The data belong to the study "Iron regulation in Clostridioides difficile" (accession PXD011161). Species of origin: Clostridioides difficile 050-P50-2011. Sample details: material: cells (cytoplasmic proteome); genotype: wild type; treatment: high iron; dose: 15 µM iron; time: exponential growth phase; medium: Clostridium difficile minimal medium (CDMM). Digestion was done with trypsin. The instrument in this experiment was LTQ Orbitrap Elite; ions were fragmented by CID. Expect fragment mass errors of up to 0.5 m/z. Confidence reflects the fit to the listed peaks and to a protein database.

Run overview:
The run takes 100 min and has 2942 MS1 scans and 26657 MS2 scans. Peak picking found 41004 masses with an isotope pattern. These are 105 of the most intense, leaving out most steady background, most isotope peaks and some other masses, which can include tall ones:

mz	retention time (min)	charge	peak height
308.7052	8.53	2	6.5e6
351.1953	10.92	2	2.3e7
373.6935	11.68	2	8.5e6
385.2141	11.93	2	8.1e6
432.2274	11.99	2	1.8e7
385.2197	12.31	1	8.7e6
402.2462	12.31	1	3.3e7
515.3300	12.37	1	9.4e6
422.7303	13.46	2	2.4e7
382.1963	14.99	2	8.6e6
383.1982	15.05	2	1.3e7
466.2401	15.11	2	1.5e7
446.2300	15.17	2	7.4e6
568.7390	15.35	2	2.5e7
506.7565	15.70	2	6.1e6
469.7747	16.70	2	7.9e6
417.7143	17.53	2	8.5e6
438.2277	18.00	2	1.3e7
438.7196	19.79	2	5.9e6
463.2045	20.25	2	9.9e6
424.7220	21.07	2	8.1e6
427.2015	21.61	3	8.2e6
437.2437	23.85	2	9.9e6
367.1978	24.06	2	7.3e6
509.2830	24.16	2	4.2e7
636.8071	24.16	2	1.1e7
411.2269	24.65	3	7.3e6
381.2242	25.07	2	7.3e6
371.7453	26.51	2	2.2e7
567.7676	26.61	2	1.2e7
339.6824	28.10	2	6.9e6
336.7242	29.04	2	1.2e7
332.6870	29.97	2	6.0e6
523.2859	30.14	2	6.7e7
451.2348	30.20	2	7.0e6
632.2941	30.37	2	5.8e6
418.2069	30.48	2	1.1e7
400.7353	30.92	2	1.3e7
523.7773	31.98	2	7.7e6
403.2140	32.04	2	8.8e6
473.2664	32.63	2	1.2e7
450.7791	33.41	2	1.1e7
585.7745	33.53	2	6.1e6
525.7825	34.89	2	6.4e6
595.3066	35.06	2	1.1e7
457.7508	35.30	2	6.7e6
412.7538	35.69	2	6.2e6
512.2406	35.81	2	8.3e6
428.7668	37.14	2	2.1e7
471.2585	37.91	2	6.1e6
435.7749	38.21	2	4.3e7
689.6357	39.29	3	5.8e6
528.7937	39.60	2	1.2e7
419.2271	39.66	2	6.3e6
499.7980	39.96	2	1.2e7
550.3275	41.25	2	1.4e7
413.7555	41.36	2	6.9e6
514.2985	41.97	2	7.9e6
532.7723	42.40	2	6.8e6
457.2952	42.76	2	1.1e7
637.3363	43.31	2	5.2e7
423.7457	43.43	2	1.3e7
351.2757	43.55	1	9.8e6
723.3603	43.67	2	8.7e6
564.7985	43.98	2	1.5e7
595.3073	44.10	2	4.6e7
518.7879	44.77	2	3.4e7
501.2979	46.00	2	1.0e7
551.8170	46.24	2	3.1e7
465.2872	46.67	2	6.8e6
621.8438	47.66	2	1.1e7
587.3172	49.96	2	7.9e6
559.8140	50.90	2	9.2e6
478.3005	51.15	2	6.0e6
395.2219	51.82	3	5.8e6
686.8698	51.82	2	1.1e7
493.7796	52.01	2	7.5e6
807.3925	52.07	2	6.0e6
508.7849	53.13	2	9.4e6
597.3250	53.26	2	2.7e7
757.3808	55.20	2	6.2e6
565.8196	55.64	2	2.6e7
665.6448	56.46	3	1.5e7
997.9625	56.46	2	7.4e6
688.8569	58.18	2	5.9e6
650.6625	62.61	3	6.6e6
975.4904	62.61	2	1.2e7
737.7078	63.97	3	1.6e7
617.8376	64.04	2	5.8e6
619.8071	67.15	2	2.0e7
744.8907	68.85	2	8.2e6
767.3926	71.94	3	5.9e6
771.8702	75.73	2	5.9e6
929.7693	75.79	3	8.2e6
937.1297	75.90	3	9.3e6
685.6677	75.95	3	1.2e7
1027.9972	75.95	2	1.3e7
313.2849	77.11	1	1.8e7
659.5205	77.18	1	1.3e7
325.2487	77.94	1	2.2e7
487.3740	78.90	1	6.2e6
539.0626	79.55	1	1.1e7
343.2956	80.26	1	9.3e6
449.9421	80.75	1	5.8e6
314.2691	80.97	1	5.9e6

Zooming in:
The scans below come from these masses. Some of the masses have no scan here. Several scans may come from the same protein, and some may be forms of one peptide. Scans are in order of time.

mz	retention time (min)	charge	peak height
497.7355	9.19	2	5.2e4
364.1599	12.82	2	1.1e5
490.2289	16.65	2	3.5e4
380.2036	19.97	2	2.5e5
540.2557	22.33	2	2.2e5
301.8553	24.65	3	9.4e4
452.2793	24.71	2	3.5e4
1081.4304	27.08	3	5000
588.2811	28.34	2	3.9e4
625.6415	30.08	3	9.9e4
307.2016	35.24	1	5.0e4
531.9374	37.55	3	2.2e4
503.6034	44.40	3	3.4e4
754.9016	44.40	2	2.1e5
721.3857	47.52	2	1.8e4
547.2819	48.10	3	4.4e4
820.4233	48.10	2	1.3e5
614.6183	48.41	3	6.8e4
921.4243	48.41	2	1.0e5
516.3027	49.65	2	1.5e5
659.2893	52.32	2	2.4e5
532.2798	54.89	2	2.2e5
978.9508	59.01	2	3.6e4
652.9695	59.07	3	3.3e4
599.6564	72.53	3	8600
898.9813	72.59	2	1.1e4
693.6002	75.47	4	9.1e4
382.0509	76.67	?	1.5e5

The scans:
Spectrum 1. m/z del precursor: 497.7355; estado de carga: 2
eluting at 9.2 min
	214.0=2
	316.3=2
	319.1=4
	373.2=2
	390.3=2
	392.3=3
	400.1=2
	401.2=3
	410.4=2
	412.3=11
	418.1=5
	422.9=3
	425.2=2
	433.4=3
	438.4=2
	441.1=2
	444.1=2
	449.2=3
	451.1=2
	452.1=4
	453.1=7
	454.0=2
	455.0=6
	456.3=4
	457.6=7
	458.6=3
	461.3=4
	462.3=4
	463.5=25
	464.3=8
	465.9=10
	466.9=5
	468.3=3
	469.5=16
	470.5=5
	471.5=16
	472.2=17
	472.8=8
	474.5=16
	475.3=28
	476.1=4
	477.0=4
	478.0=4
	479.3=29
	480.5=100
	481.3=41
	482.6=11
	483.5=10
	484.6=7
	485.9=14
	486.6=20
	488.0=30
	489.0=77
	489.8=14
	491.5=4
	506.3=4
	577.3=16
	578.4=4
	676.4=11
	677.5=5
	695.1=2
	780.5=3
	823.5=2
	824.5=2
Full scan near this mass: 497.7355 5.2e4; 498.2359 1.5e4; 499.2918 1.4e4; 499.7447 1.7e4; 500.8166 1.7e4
Fragment ions: {"y4": 392.3, "y5": 506.3, "y6": 577.3, "y7": 676.4, "y8": 823.5, "y8++": 412.3, "y9++": 469.5, "b3": 319.1, "b4": 418.1, "b4-NH3": 401.2, "b5-NH3": 472.2, "parent-H2O++": 489.0, "y6 13C": 578.4, "y7 13C": 677.5}
Peptide call: GNM(ox)VANGTSK (99%)
Protein: Cell wall binding protein cwp2 (cwp2, Q183M5)

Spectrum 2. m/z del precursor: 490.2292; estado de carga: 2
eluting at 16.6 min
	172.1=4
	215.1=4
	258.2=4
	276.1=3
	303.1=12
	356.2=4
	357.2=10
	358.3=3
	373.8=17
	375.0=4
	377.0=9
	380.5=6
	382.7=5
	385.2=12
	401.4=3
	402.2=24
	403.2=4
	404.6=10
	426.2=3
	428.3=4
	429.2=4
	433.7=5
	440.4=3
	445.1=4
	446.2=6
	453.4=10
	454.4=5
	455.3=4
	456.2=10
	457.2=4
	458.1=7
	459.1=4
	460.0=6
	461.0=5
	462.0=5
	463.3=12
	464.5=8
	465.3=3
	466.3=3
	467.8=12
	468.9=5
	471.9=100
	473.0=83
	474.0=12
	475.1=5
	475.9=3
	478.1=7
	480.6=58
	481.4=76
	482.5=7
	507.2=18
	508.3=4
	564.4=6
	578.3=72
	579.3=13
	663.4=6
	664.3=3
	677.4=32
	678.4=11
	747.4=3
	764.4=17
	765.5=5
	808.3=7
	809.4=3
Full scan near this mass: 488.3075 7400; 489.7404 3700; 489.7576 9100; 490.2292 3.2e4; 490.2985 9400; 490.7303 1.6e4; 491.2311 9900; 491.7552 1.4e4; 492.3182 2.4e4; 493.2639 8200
Fragment ions: {"y5": 507.2, "y6": 578.3, "y7": 677.4, "y8": 808.3, "y8++": 404.6, "b2": 172.1, "b3": 303.1, "b4": 402.2, "b4-NH3": 385.2, "b5-NH3": 456.2, "parent-H2O++": 481.4, "b4 13C": 403.2, "b5-NH3 13C": 457.2, "y5 13C": 508.3, "y6 13C": 579.3, "y7 13C": 678.4, "y8 13C": 809.4}
Peptide call: GNMVAN(deam)GTSK (95%)
Protein: Cell wall binding protein cwp2 (cwp2, Q183M5)

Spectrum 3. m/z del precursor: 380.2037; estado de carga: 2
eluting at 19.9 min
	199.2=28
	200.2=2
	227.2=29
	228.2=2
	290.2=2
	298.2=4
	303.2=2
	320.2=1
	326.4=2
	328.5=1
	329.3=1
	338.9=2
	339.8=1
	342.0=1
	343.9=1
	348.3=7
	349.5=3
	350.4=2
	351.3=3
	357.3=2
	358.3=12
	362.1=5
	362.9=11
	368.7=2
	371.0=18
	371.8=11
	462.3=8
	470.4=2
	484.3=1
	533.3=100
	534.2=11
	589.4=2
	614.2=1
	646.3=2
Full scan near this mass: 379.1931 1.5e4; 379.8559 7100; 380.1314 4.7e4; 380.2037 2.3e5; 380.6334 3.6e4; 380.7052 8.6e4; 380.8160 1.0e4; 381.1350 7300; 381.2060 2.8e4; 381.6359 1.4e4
Fragment ions: {"y2": 290.2, "y4": 462.3, "y5": 533.3, "b2": 227.2, "b3": 298.2, "a2": 199.2, "parent-H2O++": 371.0, "y5 13C": 534.2}
Peptide call: LIAGDDR (95%)
Protein: Cell wall binding protein cwp2 (cwp2, Q183M5)

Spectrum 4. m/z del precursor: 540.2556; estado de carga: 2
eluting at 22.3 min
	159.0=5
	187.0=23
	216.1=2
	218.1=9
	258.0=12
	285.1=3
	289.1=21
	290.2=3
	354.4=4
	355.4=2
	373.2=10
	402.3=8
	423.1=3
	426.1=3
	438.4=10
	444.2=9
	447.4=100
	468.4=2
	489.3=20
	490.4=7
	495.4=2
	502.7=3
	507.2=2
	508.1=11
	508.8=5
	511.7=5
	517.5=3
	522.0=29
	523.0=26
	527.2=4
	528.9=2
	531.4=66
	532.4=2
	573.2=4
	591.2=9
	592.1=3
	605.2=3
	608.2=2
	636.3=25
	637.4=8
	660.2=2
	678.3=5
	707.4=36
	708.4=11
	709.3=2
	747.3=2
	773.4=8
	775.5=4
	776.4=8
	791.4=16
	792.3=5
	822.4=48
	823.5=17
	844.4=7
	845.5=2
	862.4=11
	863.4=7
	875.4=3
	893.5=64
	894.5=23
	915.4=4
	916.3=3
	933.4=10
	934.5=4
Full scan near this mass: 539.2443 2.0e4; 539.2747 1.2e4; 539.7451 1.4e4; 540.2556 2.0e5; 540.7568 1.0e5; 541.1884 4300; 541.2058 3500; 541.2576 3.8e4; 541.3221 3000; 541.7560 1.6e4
Fragment ions: {"y2": 218.1, "y3": 289.1, "y4": 402.3, "y5": 489.3, "y6": 636.3, "y7": 707.4, "y8": 822.4, "y9": 893.5, "y9++": 447.4, "b2": 187.0, "b3": 258.0, "b4": 373.2, "b5": 444.2, "b6": 591.2, "b7": 678.3, "b8": 791.4, "b9": 862.4, "b10": 933.4, "y9-H2O": 875.4, "y9-H2O++": 438.4, "b5-H2O": 426.1, "b6-H2O": 573.2, "b7-H2O": 660.2, "b8-H2O": 773.4, "b9-H2O": 844.4, "b10-H2O": 915.4, "a2": 159.0, "parent-H2O++": 531.4, "y5 13C": 490.4, "b6 13C": 592.1, "y6 13C": 637.4, "y7 13C": 708.4, "b8 13C": 792.3, "y8 13C": 823.5, "b9-H2O 13C": 845.5, "b9 13C": 863.4, "y9 13C": 894.5, "b10 13C": 934.5}
Peptide call: GEADAM(ox)SIAAK (99%)
Protein: Cell wall binding protein cwp2 (cwp2, Q183M5)

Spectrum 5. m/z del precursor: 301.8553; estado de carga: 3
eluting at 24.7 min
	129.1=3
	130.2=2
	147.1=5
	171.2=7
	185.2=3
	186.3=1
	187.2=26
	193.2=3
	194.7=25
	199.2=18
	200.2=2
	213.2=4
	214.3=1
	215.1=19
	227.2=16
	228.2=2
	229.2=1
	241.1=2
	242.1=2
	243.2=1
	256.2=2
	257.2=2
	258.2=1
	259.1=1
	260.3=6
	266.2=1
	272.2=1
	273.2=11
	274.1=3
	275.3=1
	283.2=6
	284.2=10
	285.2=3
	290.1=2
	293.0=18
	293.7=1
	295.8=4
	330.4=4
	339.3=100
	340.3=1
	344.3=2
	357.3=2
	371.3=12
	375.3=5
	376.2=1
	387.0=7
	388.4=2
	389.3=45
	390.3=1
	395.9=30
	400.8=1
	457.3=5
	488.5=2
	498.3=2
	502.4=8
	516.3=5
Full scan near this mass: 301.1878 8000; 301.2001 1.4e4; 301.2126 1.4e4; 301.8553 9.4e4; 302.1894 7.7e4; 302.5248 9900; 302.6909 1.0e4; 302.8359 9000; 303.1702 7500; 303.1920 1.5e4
Fragment ions: {"y1": 147.1, "y3++": 194.7, "y6++": 339.3, "y7++": 395.9, "b2": 227.2, "b5": 516.3, "y3-NH3": 371.3, "a2": 199.2}
Peptide call: LLSSDLKK (90%)

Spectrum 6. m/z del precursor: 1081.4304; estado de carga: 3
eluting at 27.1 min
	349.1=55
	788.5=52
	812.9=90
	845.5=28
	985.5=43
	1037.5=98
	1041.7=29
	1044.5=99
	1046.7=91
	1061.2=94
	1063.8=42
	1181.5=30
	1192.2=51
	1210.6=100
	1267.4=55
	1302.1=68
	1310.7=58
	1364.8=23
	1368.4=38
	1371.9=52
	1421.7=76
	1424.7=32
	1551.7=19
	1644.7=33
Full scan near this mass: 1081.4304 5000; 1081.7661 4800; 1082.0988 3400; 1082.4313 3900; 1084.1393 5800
Fragment ions: no ion series assigned
Peptide call: no peptide assigned

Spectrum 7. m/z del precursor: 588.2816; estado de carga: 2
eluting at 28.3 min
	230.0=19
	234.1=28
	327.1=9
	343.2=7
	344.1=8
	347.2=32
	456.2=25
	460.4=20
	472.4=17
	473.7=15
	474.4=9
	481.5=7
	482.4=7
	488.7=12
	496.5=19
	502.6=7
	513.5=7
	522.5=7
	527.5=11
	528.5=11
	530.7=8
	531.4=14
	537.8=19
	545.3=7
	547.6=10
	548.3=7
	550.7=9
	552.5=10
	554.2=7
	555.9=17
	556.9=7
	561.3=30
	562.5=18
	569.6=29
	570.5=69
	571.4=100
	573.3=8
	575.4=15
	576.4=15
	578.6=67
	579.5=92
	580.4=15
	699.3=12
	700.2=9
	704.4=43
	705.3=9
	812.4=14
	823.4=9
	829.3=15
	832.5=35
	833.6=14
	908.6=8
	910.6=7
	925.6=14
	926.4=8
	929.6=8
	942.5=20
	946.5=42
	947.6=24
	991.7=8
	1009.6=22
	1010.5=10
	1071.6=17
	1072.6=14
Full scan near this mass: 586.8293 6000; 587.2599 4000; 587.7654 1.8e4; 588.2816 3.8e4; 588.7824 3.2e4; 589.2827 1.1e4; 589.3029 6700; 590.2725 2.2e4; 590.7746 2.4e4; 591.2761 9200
Fragment ions: {"y2": 234.1, "y3": 347.2, "y4": 460.4, "y5": 575.4, "y6": 704.4, "y7": 832.5, "y8": 946.5, "y9++": 531.4, "b2": 230.0, "b3": 344.1, "b7": 829.3, "b8": 942.5, "b3-NH3": 327.1, "b6-NH3": 699.3, "b7-NH3": 812.4, "a5": 573.3, "parent-H2O++": 579.5, "y6 13C": 705.3, "y7 13C": 833.6, "y8 13C": 947.6}
Peptide call: NDNQEDIISK (99%)
Protein: Lipoprotein (SAMEA1402366_01389, A0AB74R213)

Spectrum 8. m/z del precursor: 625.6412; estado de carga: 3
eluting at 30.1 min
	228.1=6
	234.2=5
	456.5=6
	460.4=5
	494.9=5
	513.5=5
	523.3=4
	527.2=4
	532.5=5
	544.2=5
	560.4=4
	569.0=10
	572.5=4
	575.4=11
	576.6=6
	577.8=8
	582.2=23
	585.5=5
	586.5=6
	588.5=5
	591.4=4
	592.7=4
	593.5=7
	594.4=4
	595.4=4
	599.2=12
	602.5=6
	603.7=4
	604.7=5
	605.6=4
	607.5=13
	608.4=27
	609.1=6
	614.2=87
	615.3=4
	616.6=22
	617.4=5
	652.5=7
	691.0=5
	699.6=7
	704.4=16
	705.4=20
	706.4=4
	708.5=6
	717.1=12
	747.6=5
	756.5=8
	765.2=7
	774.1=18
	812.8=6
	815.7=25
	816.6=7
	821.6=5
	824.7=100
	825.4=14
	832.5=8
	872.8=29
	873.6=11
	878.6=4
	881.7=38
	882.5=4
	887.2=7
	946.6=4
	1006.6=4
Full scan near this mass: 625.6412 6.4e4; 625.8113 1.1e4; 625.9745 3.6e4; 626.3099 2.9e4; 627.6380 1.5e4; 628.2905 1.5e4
Against scan 7, the neutral mass is about 699.35 Da heavier. The peaks in common include scan 7's y2, y4, y5, y6, y7 and y8.
Fragment ions: {"y2": 234.2, "y4": 460.4, "y5": 575.4, "y6": 704.4, "y7": 832.5, "y8": 946.6, "y11++": 652.5, "y12++": 717.1, "y13++": 774.1, "y14++": 824.7, "y15++": 881.7, "b2": 228.1, "b10++": 586.5, "b14++": 821.6, "y15-H2O+++": 582.2}
Peptide call: INTNEKNDNQEDIISK (99%)
Protein: Lipoprotein (SAMEA1402366_01389, A0AB74R213)

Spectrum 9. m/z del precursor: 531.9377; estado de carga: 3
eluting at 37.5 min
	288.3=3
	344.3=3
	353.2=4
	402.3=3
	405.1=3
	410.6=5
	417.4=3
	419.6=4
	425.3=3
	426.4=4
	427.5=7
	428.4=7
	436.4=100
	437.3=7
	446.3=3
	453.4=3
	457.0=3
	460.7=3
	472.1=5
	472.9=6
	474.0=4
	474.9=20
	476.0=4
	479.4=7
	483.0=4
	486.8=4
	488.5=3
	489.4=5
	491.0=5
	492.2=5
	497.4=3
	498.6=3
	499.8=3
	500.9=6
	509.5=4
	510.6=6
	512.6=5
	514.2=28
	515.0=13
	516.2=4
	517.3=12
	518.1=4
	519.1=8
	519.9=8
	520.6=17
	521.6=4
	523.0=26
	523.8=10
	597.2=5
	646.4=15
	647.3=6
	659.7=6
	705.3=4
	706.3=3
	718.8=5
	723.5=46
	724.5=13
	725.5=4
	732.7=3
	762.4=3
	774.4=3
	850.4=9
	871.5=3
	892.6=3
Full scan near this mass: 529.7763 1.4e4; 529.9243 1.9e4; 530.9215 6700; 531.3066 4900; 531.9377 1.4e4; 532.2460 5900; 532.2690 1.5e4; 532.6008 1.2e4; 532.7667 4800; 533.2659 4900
Fragment ions: {"y3": 402.3, "y4": 517.3, "y5": 646.4, "y6": 774.4, "y7": 871.5, "y7++": 436.4, "b7": 723.5, "b9++": 474.9, "y4 13C": 518.1, "y5 13C": 647.3, "b7 13C": 724.5}
Peptide call: ASSNHILPQEDINR (99%)
Protein: uroporphyrinogen-III C-methyltransferase (cobA + hemD, A0AB74R844)

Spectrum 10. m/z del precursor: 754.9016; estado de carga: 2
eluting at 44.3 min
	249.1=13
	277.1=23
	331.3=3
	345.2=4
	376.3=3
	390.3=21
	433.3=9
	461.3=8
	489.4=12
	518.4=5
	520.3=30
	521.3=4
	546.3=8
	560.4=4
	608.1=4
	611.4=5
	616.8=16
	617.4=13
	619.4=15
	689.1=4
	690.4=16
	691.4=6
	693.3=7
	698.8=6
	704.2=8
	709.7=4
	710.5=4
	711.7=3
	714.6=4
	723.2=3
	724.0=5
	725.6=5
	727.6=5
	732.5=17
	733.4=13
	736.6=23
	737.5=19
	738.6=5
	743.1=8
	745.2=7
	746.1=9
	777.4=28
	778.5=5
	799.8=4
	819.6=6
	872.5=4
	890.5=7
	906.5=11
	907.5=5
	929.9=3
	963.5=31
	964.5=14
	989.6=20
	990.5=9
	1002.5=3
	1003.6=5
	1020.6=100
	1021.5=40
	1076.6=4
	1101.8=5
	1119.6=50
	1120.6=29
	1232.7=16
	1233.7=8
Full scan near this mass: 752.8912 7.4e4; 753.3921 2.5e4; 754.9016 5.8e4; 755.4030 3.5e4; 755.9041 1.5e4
Fragment ions: {"y4": 433.3, "y5": 520.3, "y6": 619.4, "y7": 690.4, "y8": 777.4, "y9": 906.5, "y10": 963.5, "y11": 1020.6, "y12": 1119.6, "y12++": 560.4, "y13": 1232.7, "y13++": 616.8, "b2": 277.1, "b3": 390.3, "b4": 489.4, "b5": 546.3, "b7": 732.5, "b8": 819.6, "b9": 890.5, "b10": 989.6, "b11": 1076.6, "y11-H2O": 1002.5, "y11-NH3": 1003.6, "b7-H2O": 714.6, "b9-H2O": 872.5, "a2": 249.1, "a4": 461.3, "a5": 518.4, "parent-H2O++": 746.1, "y5 13C": 521.3, "y7 13C": 691.4, "y8 13C": 778.5, "y9 13C": 907.5, "y10 13C": 964.5, "b10 13C": 990.5, "y11 13C": 1021.5, "y12 13C": 1120.6, "y13 13C": 1233.7}
Peptide call: IYIVGGESAVSNTAK (99%)
Protein: Cell wall binding protein cwp2 (cwp2, Q183M5)

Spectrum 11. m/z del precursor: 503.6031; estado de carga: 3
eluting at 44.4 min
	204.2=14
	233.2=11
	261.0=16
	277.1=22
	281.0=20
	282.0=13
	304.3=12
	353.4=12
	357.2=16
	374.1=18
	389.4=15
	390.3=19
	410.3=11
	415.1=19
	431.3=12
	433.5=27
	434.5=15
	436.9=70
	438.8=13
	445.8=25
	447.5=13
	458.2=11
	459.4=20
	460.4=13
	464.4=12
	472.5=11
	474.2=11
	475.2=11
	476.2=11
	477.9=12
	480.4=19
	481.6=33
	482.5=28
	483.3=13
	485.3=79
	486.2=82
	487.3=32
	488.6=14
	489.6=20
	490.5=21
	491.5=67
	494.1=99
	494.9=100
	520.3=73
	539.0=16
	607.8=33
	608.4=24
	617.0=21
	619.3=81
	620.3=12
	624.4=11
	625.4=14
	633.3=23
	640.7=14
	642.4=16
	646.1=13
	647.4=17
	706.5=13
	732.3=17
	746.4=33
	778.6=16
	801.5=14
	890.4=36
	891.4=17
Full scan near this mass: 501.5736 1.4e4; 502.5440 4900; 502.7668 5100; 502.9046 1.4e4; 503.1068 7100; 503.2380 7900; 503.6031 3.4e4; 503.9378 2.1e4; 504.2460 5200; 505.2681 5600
Same neutral mass as scan 10, in a different charge state and at about the same time. Shared peaks include that scan's b2, b7, b9, y5, y6 and y13++.
Fragment ions: {"y5": 520.3, "y6": 619.3, "y8++": 389.4, "y13++": 617.0, "b2": 277.1, "b7": 732.3, "b8++": 410.3, "b9": 890.4, "b9++": 445.8, "b11++": 539.0, "b9-H2O++": 436.9, "b10-H2O++": 486.2, "y6 13C": 620.3, "b9 13C": 891.4}
Peptide call: IYIVGGESAVSNTAK (99%)
Protein: Cell wall binding protein cwp2 (cwp2, Q183M5)

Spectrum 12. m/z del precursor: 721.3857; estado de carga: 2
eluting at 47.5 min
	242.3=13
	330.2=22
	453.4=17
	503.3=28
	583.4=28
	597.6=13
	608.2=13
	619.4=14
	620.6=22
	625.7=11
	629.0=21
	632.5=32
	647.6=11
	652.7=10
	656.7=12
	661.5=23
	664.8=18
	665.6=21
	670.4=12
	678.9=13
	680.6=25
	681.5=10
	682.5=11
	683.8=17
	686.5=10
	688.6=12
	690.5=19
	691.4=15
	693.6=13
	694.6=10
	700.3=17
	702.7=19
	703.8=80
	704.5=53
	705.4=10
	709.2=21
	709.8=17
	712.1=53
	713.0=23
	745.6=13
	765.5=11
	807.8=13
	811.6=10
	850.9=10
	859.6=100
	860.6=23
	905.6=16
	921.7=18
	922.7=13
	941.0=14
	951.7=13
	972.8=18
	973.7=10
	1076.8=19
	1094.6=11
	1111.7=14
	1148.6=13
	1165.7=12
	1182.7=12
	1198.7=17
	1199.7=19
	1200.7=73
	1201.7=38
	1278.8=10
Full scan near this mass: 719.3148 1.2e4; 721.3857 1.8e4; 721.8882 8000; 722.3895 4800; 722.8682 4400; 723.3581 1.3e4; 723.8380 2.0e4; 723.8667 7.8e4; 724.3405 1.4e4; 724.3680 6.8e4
Fragment ions: {"y4": 503.3, "y5": 632.5, "y6": 745.6, "y7": 859.6, "y10": 1200.7, "b2": 242.3, "b5": 583.4, "b10": 1182.7, "b4-NH3": 453.4, "b10-NH3": 1165.7, "b11-NH3": 1278.8, "parent-H2O++": 712.1, "y7 13C": 860.6, "y10 13C": 1201.7}
Peptide call: IQNNINLENEIK (99%)
Protein: uroporphyrinogen-III C-methyltransferase (cobA + hemD, A0AB74R844)

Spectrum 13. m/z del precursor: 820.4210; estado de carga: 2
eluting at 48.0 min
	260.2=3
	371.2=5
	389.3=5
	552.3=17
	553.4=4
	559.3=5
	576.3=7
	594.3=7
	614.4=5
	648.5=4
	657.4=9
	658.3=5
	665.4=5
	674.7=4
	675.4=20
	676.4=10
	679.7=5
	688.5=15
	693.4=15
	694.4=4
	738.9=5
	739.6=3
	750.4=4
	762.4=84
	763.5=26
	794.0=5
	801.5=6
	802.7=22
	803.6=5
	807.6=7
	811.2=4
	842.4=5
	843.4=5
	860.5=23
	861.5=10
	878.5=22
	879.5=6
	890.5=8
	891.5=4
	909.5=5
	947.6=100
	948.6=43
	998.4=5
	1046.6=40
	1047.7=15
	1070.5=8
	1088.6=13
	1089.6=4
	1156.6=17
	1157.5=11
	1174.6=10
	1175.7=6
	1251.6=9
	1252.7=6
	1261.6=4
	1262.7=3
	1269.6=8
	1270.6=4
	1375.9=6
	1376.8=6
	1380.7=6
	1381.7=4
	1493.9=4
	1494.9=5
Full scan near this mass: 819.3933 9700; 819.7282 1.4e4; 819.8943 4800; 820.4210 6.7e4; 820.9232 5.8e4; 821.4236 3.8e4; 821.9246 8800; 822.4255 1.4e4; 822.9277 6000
Fragment ions: {"y2": 260.2, "y3": 389.3, "y4": 552.3, "y5": 665.4, "y6": 762.4, "y7": 890.5, "y8": 947.6, "y9": 1046.6, "y10": 1174.6, "y11": 1261.6, "y13++": 688.5, "b6": 594.3, "b7": 693.4, "b8": 750.4, "b9": 878.5, "b11": 1088.6, "b12": 1251.6, "b13": 1380.7, "b14": 1493.9, "y3-H2O": 371.2, "y5-NH3": 648.5, "y10-H2O": 1156.6, "b6-H2O": 576.3, "b7-H2O": 675.4, "b9-H2O": 860.5, "b11-H2O": 1070.5, "y4 13C": 553.4, "b7-H2O 13C": 676.4, "b7 13C": 694.4, "y6 13C": 763.5, "b9-H2O 13C": 861.5, "b9 13C": 879.5, "y7 13C": 891.5, "y8 13C": 948.6, "y9 13C": 1047.7, "b11 13C": 1089.6, "y10-H2O 13C": 1157.5, "y10 13C": 1175.7, "b12 13C": 1252.7, "y11 13C": 1262.7, "b13 13C": 1381.7}
Peptide call: YTGGSQVGQPIYEIK (99%)
Protein: Cell wall binding protein cwp2 (cwp2, Q183M5)

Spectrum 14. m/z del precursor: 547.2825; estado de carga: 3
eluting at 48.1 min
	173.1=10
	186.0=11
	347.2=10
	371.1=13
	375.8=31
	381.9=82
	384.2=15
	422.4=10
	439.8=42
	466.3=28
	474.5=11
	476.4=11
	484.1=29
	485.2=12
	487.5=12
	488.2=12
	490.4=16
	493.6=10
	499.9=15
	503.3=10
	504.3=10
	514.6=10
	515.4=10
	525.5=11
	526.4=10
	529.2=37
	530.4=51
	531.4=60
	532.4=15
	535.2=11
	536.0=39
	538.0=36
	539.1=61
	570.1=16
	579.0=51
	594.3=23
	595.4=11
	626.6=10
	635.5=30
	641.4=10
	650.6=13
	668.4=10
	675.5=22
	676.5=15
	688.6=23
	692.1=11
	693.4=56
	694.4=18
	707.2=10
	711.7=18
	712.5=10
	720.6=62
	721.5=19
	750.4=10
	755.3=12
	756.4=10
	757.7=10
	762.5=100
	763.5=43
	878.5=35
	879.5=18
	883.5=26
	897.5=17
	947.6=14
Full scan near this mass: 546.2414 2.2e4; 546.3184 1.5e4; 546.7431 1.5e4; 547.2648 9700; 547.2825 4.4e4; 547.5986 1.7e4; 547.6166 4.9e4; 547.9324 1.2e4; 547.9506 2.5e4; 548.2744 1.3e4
The same neutral mass as scan 13, at another charge and at about the same time. Recurring here: that scan's b6, b7, b8, b9, y6, y8 and y13++.
Fragment ions: {"y6": 762.5, "y6++": 381.9, "y8": 947.6, "y8++": 474.5, "y13++": 688.6, "b5": 466.3, "b6": 594.3, "b7": 693.4, "b7++": 347.2, "b8": 750.4, "b8++": 375.8, "b9": 878.5, "b9++": 439.8, "b10++": 488.2, "b12++": 626.6, "b11-H2O++": 536.0, "b6 13C": 595.4, "b7 13C": 694.4, "y6 13C": 763.5, "b9 13C": 879.5}
Peptide call: YTGGSQVGQPIYEIK (90%)
Protein: Cell wall binding protein cwp2 (cwp2, Q183M5)

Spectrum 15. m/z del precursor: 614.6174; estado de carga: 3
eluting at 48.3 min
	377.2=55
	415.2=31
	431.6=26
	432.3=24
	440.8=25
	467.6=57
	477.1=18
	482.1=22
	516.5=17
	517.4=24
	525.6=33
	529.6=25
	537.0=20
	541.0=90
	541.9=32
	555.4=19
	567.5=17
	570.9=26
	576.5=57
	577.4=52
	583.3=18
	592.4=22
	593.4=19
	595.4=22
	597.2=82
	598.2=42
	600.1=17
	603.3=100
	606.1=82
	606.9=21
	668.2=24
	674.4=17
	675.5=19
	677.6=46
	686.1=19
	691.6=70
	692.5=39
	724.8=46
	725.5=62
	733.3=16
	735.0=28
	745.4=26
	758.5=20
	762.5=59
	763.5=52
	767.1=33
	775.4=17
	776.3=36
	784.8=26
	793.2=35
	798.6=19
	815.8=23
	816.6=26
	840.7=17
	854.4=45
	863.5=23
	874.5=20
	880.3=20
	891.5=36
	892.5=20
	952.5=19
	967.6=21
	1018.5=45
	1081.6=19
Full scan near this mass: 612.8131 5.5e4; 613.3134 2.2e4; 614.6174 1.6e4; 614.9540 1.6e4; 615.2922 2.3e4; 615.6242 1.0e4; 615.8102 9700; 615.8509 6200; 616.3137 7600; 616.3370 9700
Fragment ions: {"y3": 377.2, "y5": 577.4, "y6": 691.6, "y7": 762.5, "y8": 891.5, "y9++": 482.1, "y10++": 525.6, "b8++": 440.8, "b10++": 541.0, "b11++": 576.5, "b14++": 733.3, "y6-NH3": 674.4, "y7-NH3": 745.4, "y8-NH3": 874.5, "b11-H2O++": 567.5, "y15++ or b7-H2O": 775.4, "y6 13C": 692.5, "y8 13C": 892.5}
Peptide call: YENSADLSAEANSITEK (99%)
Protein: Cell wall binding protein cwp2 (cwp2, Q183M5)

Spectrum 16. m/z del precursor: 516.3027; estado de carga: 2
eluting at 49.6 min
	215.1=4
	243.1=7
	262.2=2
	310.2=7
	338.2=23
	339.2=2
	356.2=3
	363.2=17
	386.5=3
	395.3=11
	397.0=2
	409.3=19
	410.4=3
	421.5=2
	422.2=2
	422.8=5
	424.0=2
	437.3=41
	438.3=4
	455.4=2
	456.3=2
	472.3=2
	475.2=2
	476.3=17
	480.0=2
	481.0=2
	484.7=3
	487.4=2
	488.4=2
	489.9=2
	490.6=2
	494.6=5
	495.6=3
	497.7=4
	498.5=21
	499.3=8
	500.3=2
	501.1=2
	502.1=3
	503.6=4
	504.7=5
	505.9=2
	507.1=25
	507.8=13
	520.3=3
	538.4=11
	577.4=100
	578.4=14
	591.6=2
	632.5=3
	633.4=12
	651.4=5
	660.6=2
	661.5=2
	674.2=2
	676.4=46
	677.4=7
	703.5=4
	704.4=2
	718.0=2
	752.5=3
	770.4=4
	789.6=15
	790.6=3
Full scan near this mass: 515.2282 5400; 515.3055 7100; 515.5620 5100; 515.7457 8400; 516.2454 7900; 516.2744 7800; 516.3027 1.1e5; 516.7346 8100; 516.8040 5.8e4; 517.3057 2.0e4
Fragment ions: {"y2": 262.2, "y3": 363.2, "y4": 476.3, "y5": 577.4, "y6": 676.4, "y7": 789.6, "y7++": 395.3, "b2": 243.1, "b3": 356.2, "b7": 770.4, "b3-H2O": 338.2, "b4-H2O": 437.3, "b5-H2O": 538.4, "b6-H2O": 651.4, "b7-H2O": 752.5, "a2": 215.1, "parent-H2O++": 507.1, "b4-H2O 13C": 438.3, "y5 13C": 578.4, "y6 13C": 677.4, "y7 13C": 790.6}
Peptide call: ELIVTITDK (99%)
Protein: Cell wall binding protein cwp2 (cwp2, Q183M5)

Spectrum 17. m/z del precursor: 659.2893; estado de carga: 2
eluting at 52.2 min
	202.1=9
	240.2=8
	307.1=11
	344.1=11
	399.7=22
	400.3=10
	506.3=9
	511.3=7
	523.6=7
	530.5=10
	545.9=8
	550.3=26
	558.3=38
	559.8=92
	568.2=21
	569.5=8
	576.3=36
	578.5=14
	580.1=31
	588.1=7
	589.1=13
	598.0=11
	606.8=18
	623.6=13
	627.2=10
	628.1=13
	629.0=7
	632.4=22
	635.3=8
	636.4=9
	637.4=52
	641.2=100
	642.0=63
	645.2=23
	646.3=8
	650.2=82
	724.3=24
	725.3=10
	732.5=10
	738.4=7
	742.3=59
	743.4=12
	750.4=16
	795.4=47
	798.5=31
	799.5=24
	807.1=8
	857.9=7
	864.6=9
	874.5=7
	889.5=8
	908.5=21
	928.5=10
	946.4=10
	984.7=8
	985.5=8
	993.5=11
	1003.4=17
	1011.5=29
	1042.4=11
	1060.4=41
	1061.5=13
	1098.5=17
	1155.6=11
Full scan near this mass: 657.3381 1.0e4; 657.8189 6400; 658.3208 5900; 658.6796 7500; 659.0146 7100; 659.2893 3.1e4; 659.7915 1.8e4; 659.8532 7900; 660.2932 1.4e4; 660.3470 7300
Fragment ions: no ion series assigned
Peptide call: no reliable match

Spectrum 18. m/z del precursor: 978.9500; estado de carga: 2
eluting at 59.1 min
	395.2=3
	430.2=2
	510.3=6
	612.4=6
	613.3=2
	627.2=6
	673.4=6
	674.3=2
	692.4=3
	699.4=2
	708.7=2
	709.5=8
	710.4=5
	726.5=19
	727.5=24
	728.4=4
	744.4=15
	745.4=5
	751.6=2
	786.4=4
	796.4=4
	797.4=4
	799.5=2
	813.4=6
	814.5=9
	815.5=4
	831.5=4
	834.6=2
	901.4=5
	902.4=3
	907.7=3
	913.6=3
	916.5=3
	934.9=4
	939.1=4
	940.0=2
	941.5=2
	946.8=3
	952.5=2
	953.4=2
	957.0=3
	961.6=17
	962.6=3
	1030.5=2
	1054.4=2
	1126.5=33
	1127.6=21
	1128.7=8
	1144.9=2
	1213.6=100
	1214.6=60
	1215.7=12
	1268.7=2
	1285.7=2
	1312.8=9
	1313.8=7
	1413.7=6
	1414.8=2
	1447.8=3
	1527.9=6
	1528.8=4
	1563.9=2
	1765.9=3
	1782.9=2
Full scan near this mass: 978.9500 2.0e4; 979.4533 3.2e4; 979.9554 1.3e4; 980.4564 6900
Fragment ions: {"y3": 395.2, "y4": 510.3, "y5": 673.4, "y6": 786.4, "y7": 901.4, "y9": 1126.5, "y10": 1213.6, "y11": 1312.8, "y12": 1413.7, "y13": 1527.9, "b4": 430.2, "b7": 744.4, "b8": 831.5, "b13": 1447.8, "b16": 1782.9, "b7-H2O": 726.5, "b7-NH3": 727.5, "b8-H2O": 813.4, "b8-NH3": 814.5, "b16-NH3": 1765.9, "y5 13C": 674.3, "b7-NH3 13C": 728.4, "b7 13C": 745.4, "b8-NH3 13C": 815.5, "y7 13C": 902.4, "y9 13C": 1127.6, "y10 13C": 1214.6, "y11 13C": 1313.8, "y12 13C": 1414.8, "y13 13C": 1528.8}
Peptide call: NSDLNTVSPQDLYDGYR (99%)
Protein: Cell wall binding protein cwp2 (cwp2, Q183M5)

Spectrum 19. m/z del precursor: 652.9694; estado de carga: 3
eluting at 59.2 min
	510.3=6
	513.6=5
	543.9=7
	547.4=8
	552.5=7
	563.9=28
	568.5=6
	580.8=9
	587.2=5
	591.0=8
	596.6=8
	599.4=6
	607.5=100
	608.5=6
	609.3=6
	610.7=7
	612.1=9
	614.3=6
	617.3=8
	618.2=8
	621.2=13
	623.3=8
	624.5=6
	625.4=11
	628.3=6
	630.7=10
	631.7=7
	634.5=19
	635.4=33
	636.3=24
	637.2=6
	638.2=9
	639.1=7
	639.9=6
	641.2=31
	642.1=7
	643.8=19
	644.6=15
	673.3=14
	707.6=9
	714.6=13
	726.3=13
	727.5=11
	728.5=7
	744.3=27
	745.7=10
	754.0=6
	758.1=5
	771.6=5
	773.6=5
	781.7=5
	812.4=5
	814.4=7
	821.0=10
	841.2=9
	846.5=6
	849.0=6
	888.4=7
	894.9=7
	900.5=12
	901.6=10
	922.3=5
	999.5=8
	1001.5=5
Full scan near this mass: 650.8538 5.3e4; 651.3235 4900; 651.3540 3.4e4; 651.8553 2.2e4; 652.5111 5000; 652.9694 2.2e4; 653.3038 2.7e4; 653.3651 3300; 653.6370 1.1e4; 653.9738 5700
Same neutral mass as scan 18, in a different charge state and at about the same time. Shared peaks include that scan's b7, y4 and y5.
Fragment ions: {"y4": 510.3, "y5": 673.3, "y9++": 563.9, "y10++": 607.5, "y12++": 707.6, "y14++": 821.0, "b7": 744.3, "b7-H2O": 726.3}
Peptide call: NSDLNTVSPQDLYDGYR (99%)
Protein: Cell wall binding protein cwp2 (cwp2, Q183M5)

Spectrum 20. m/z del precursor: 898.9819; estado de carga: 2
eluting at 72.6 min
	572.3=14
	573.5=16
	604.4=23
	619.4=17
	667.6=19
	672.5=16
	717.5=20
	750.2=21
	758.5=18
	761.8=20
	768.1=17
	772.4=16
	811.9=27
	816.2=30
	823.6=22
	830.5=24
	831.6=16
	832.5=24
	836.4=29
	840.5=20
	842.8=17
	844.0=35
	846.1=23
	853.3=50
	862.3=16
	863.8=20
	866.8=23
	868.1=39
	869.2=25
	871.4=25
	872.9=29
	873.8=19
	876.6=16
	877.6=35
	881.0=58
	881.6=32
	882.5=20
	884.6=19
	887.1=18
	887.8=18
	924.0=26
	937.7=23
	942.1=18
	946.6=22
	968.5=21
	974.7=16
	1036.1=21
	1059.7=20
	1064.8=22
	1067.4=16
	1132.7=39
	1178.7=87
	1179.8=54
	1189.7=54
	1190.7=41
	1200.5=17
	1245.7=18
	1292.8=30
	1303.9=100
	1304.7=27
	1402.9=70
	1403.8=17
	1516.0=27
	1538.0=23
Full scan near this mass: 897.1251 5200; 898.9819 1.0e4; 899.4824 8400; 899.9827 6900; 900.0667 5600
Fragment ions: {"y6": 604.4, "y7": 717.5, "y8": 832.5, "y9": 946.6, "y10": 1132.7, "y11": 1189.7, "y12": 1303.9, "y13": 1402.9, "y14": 1516.0, "y14++": 758.5, "y16++": 863.8, "b15": 1538.0, "a8": 823.6, "a9": 937.7, "y11 13C": 1190.7, "y13 13C": 1403.8}
Peptide call: APIIVNGWNDLSADAIK (98%)
Protein: Cell wall binding protein cwp2 (cwp2, Q183M5)

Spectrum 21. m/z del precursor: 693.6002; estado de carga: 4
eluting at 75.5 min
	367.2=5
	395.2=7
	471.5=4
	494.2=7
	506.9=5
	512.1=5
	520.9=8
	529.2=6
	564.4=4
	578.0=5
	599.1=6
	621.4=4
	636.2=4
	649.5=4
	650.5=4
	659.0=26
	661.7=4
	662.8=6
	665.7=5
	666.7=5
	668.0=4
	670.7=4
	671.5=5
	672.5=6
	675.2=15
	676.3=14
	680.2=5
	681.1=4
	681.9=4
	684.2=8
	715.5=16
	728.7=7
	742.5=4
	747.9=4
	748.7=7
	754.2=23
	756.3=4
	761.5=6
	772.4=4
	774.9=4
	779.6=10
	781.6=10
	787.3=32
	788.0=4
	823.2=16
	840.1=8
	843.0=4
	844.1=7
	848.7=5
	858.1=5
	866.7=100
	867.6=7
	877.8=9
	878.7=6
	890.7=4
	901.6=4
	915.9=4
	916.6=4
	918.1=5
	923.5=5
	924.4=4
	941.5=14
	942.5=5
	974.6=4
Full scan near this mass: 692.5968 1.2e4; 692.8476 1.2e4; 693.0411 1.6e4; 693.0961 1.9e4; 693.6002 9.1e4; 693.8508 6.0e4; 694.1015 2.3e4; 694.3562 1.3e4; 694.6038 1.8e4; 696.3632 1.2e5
Fragment ions: {"y6": 761.5, "y11++": 659.0, "y12++": 715.5, "y13++": 779.6, "y14++": 823.2, "y15++": 866.7, "y21+++": 754.2, "y22+++": 787.3, "b10": 941.5, "b10 13C": 942.5}
Peptide call: EIGIVGGSNNVSSQIENQLADIDKDR (90%)
Protein: Cell wall binding protein cwp2 (cwp2, Q183M5)

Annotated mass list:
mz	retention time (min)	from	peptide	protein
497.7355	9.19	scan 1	GNM(ox)VANGTSK	cwp2
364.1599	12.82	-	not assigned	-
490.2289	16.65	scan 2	GNMVAN(deam)GTSK	cwp2
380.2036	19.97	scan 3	LIAGDDR	cwp2
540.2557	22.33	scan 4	GEADAM(ox)SIAAK	cwp2
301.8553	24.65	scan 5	LLSSDLKK	-
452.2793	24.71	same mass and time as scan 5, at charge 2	LLSSDLKK	-
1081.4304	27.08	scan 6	not assigned	-
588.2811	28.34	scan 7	NDNQEDIISK	Lipoprotein (A0AB74R213)
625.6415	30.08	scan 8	INTNEKNDNQEDIISK	Lipoprotein (A0AB74R213)
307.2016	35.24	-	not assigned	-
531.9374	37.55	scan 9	ASSNHILPQEDINR	cobA + hemD
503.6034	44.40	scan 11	IYIVGGESAVSNTAK	cwp2
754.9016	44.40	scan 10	IYIVGGESAVSNTAK	cwp2
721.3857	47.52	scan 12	IQNNINLENEIK	cobA + hemD
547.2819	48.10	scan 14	YTGGSQVGQPIYEIK	cwp2
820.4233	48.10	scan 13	YTGGSQVGQPIYEIK	cwp2
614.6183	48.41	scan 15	YENSADLSAEANSITEK	cwp2
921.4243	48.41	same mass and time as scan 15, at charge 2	YENSADLSAEANSITEK	cwp2
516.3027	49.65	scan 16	ELIVTITDK	cwp2
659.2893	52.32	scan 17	not assigned	-
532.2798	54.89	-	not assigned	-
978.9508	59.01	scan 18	NSDLNTVSPQDLYDGYR	cwp2
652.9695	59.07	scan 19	NSDLNTVSPQDLYDGYR	cwp2
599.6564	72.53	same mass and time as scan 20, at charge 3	APIIVNGWNDLSADAIK	cwp2
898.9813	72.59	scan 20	APIIVNGWNDLSADAIK	cwp2
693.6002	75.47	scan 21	EIGIVGGSNNVSSQIENQLADIDKDR	cwp2
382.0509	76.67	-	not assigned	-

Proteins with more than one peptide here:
- Scans 1, 2, 3, 4, 10, 11, 13, 14, 15, 16, 18, 19, 20 and 21: 10 peptides of Cell wall binding protein cwp2 (cwp2, Q183M5). These scans cover residues 55-69, 98-106, 124-140, 239-255, 260-269, 325-331, 401-415, 457-467, 473-489 and 495-520 of its 623 residues.
- Scans 7 and 8: 2 peptides of Lipoprotein (SAMEA1402366_01389, A0AB74R213). These scans cover residues 108-123 of its 123 residues.
- Scans 9 and 12: 2 peptides of uroporphyrinogen-III C-methyltransferase (cobA + hemD, A0AB74R844). These scans cover residues 58-71 and 289-300 of its 499 residues.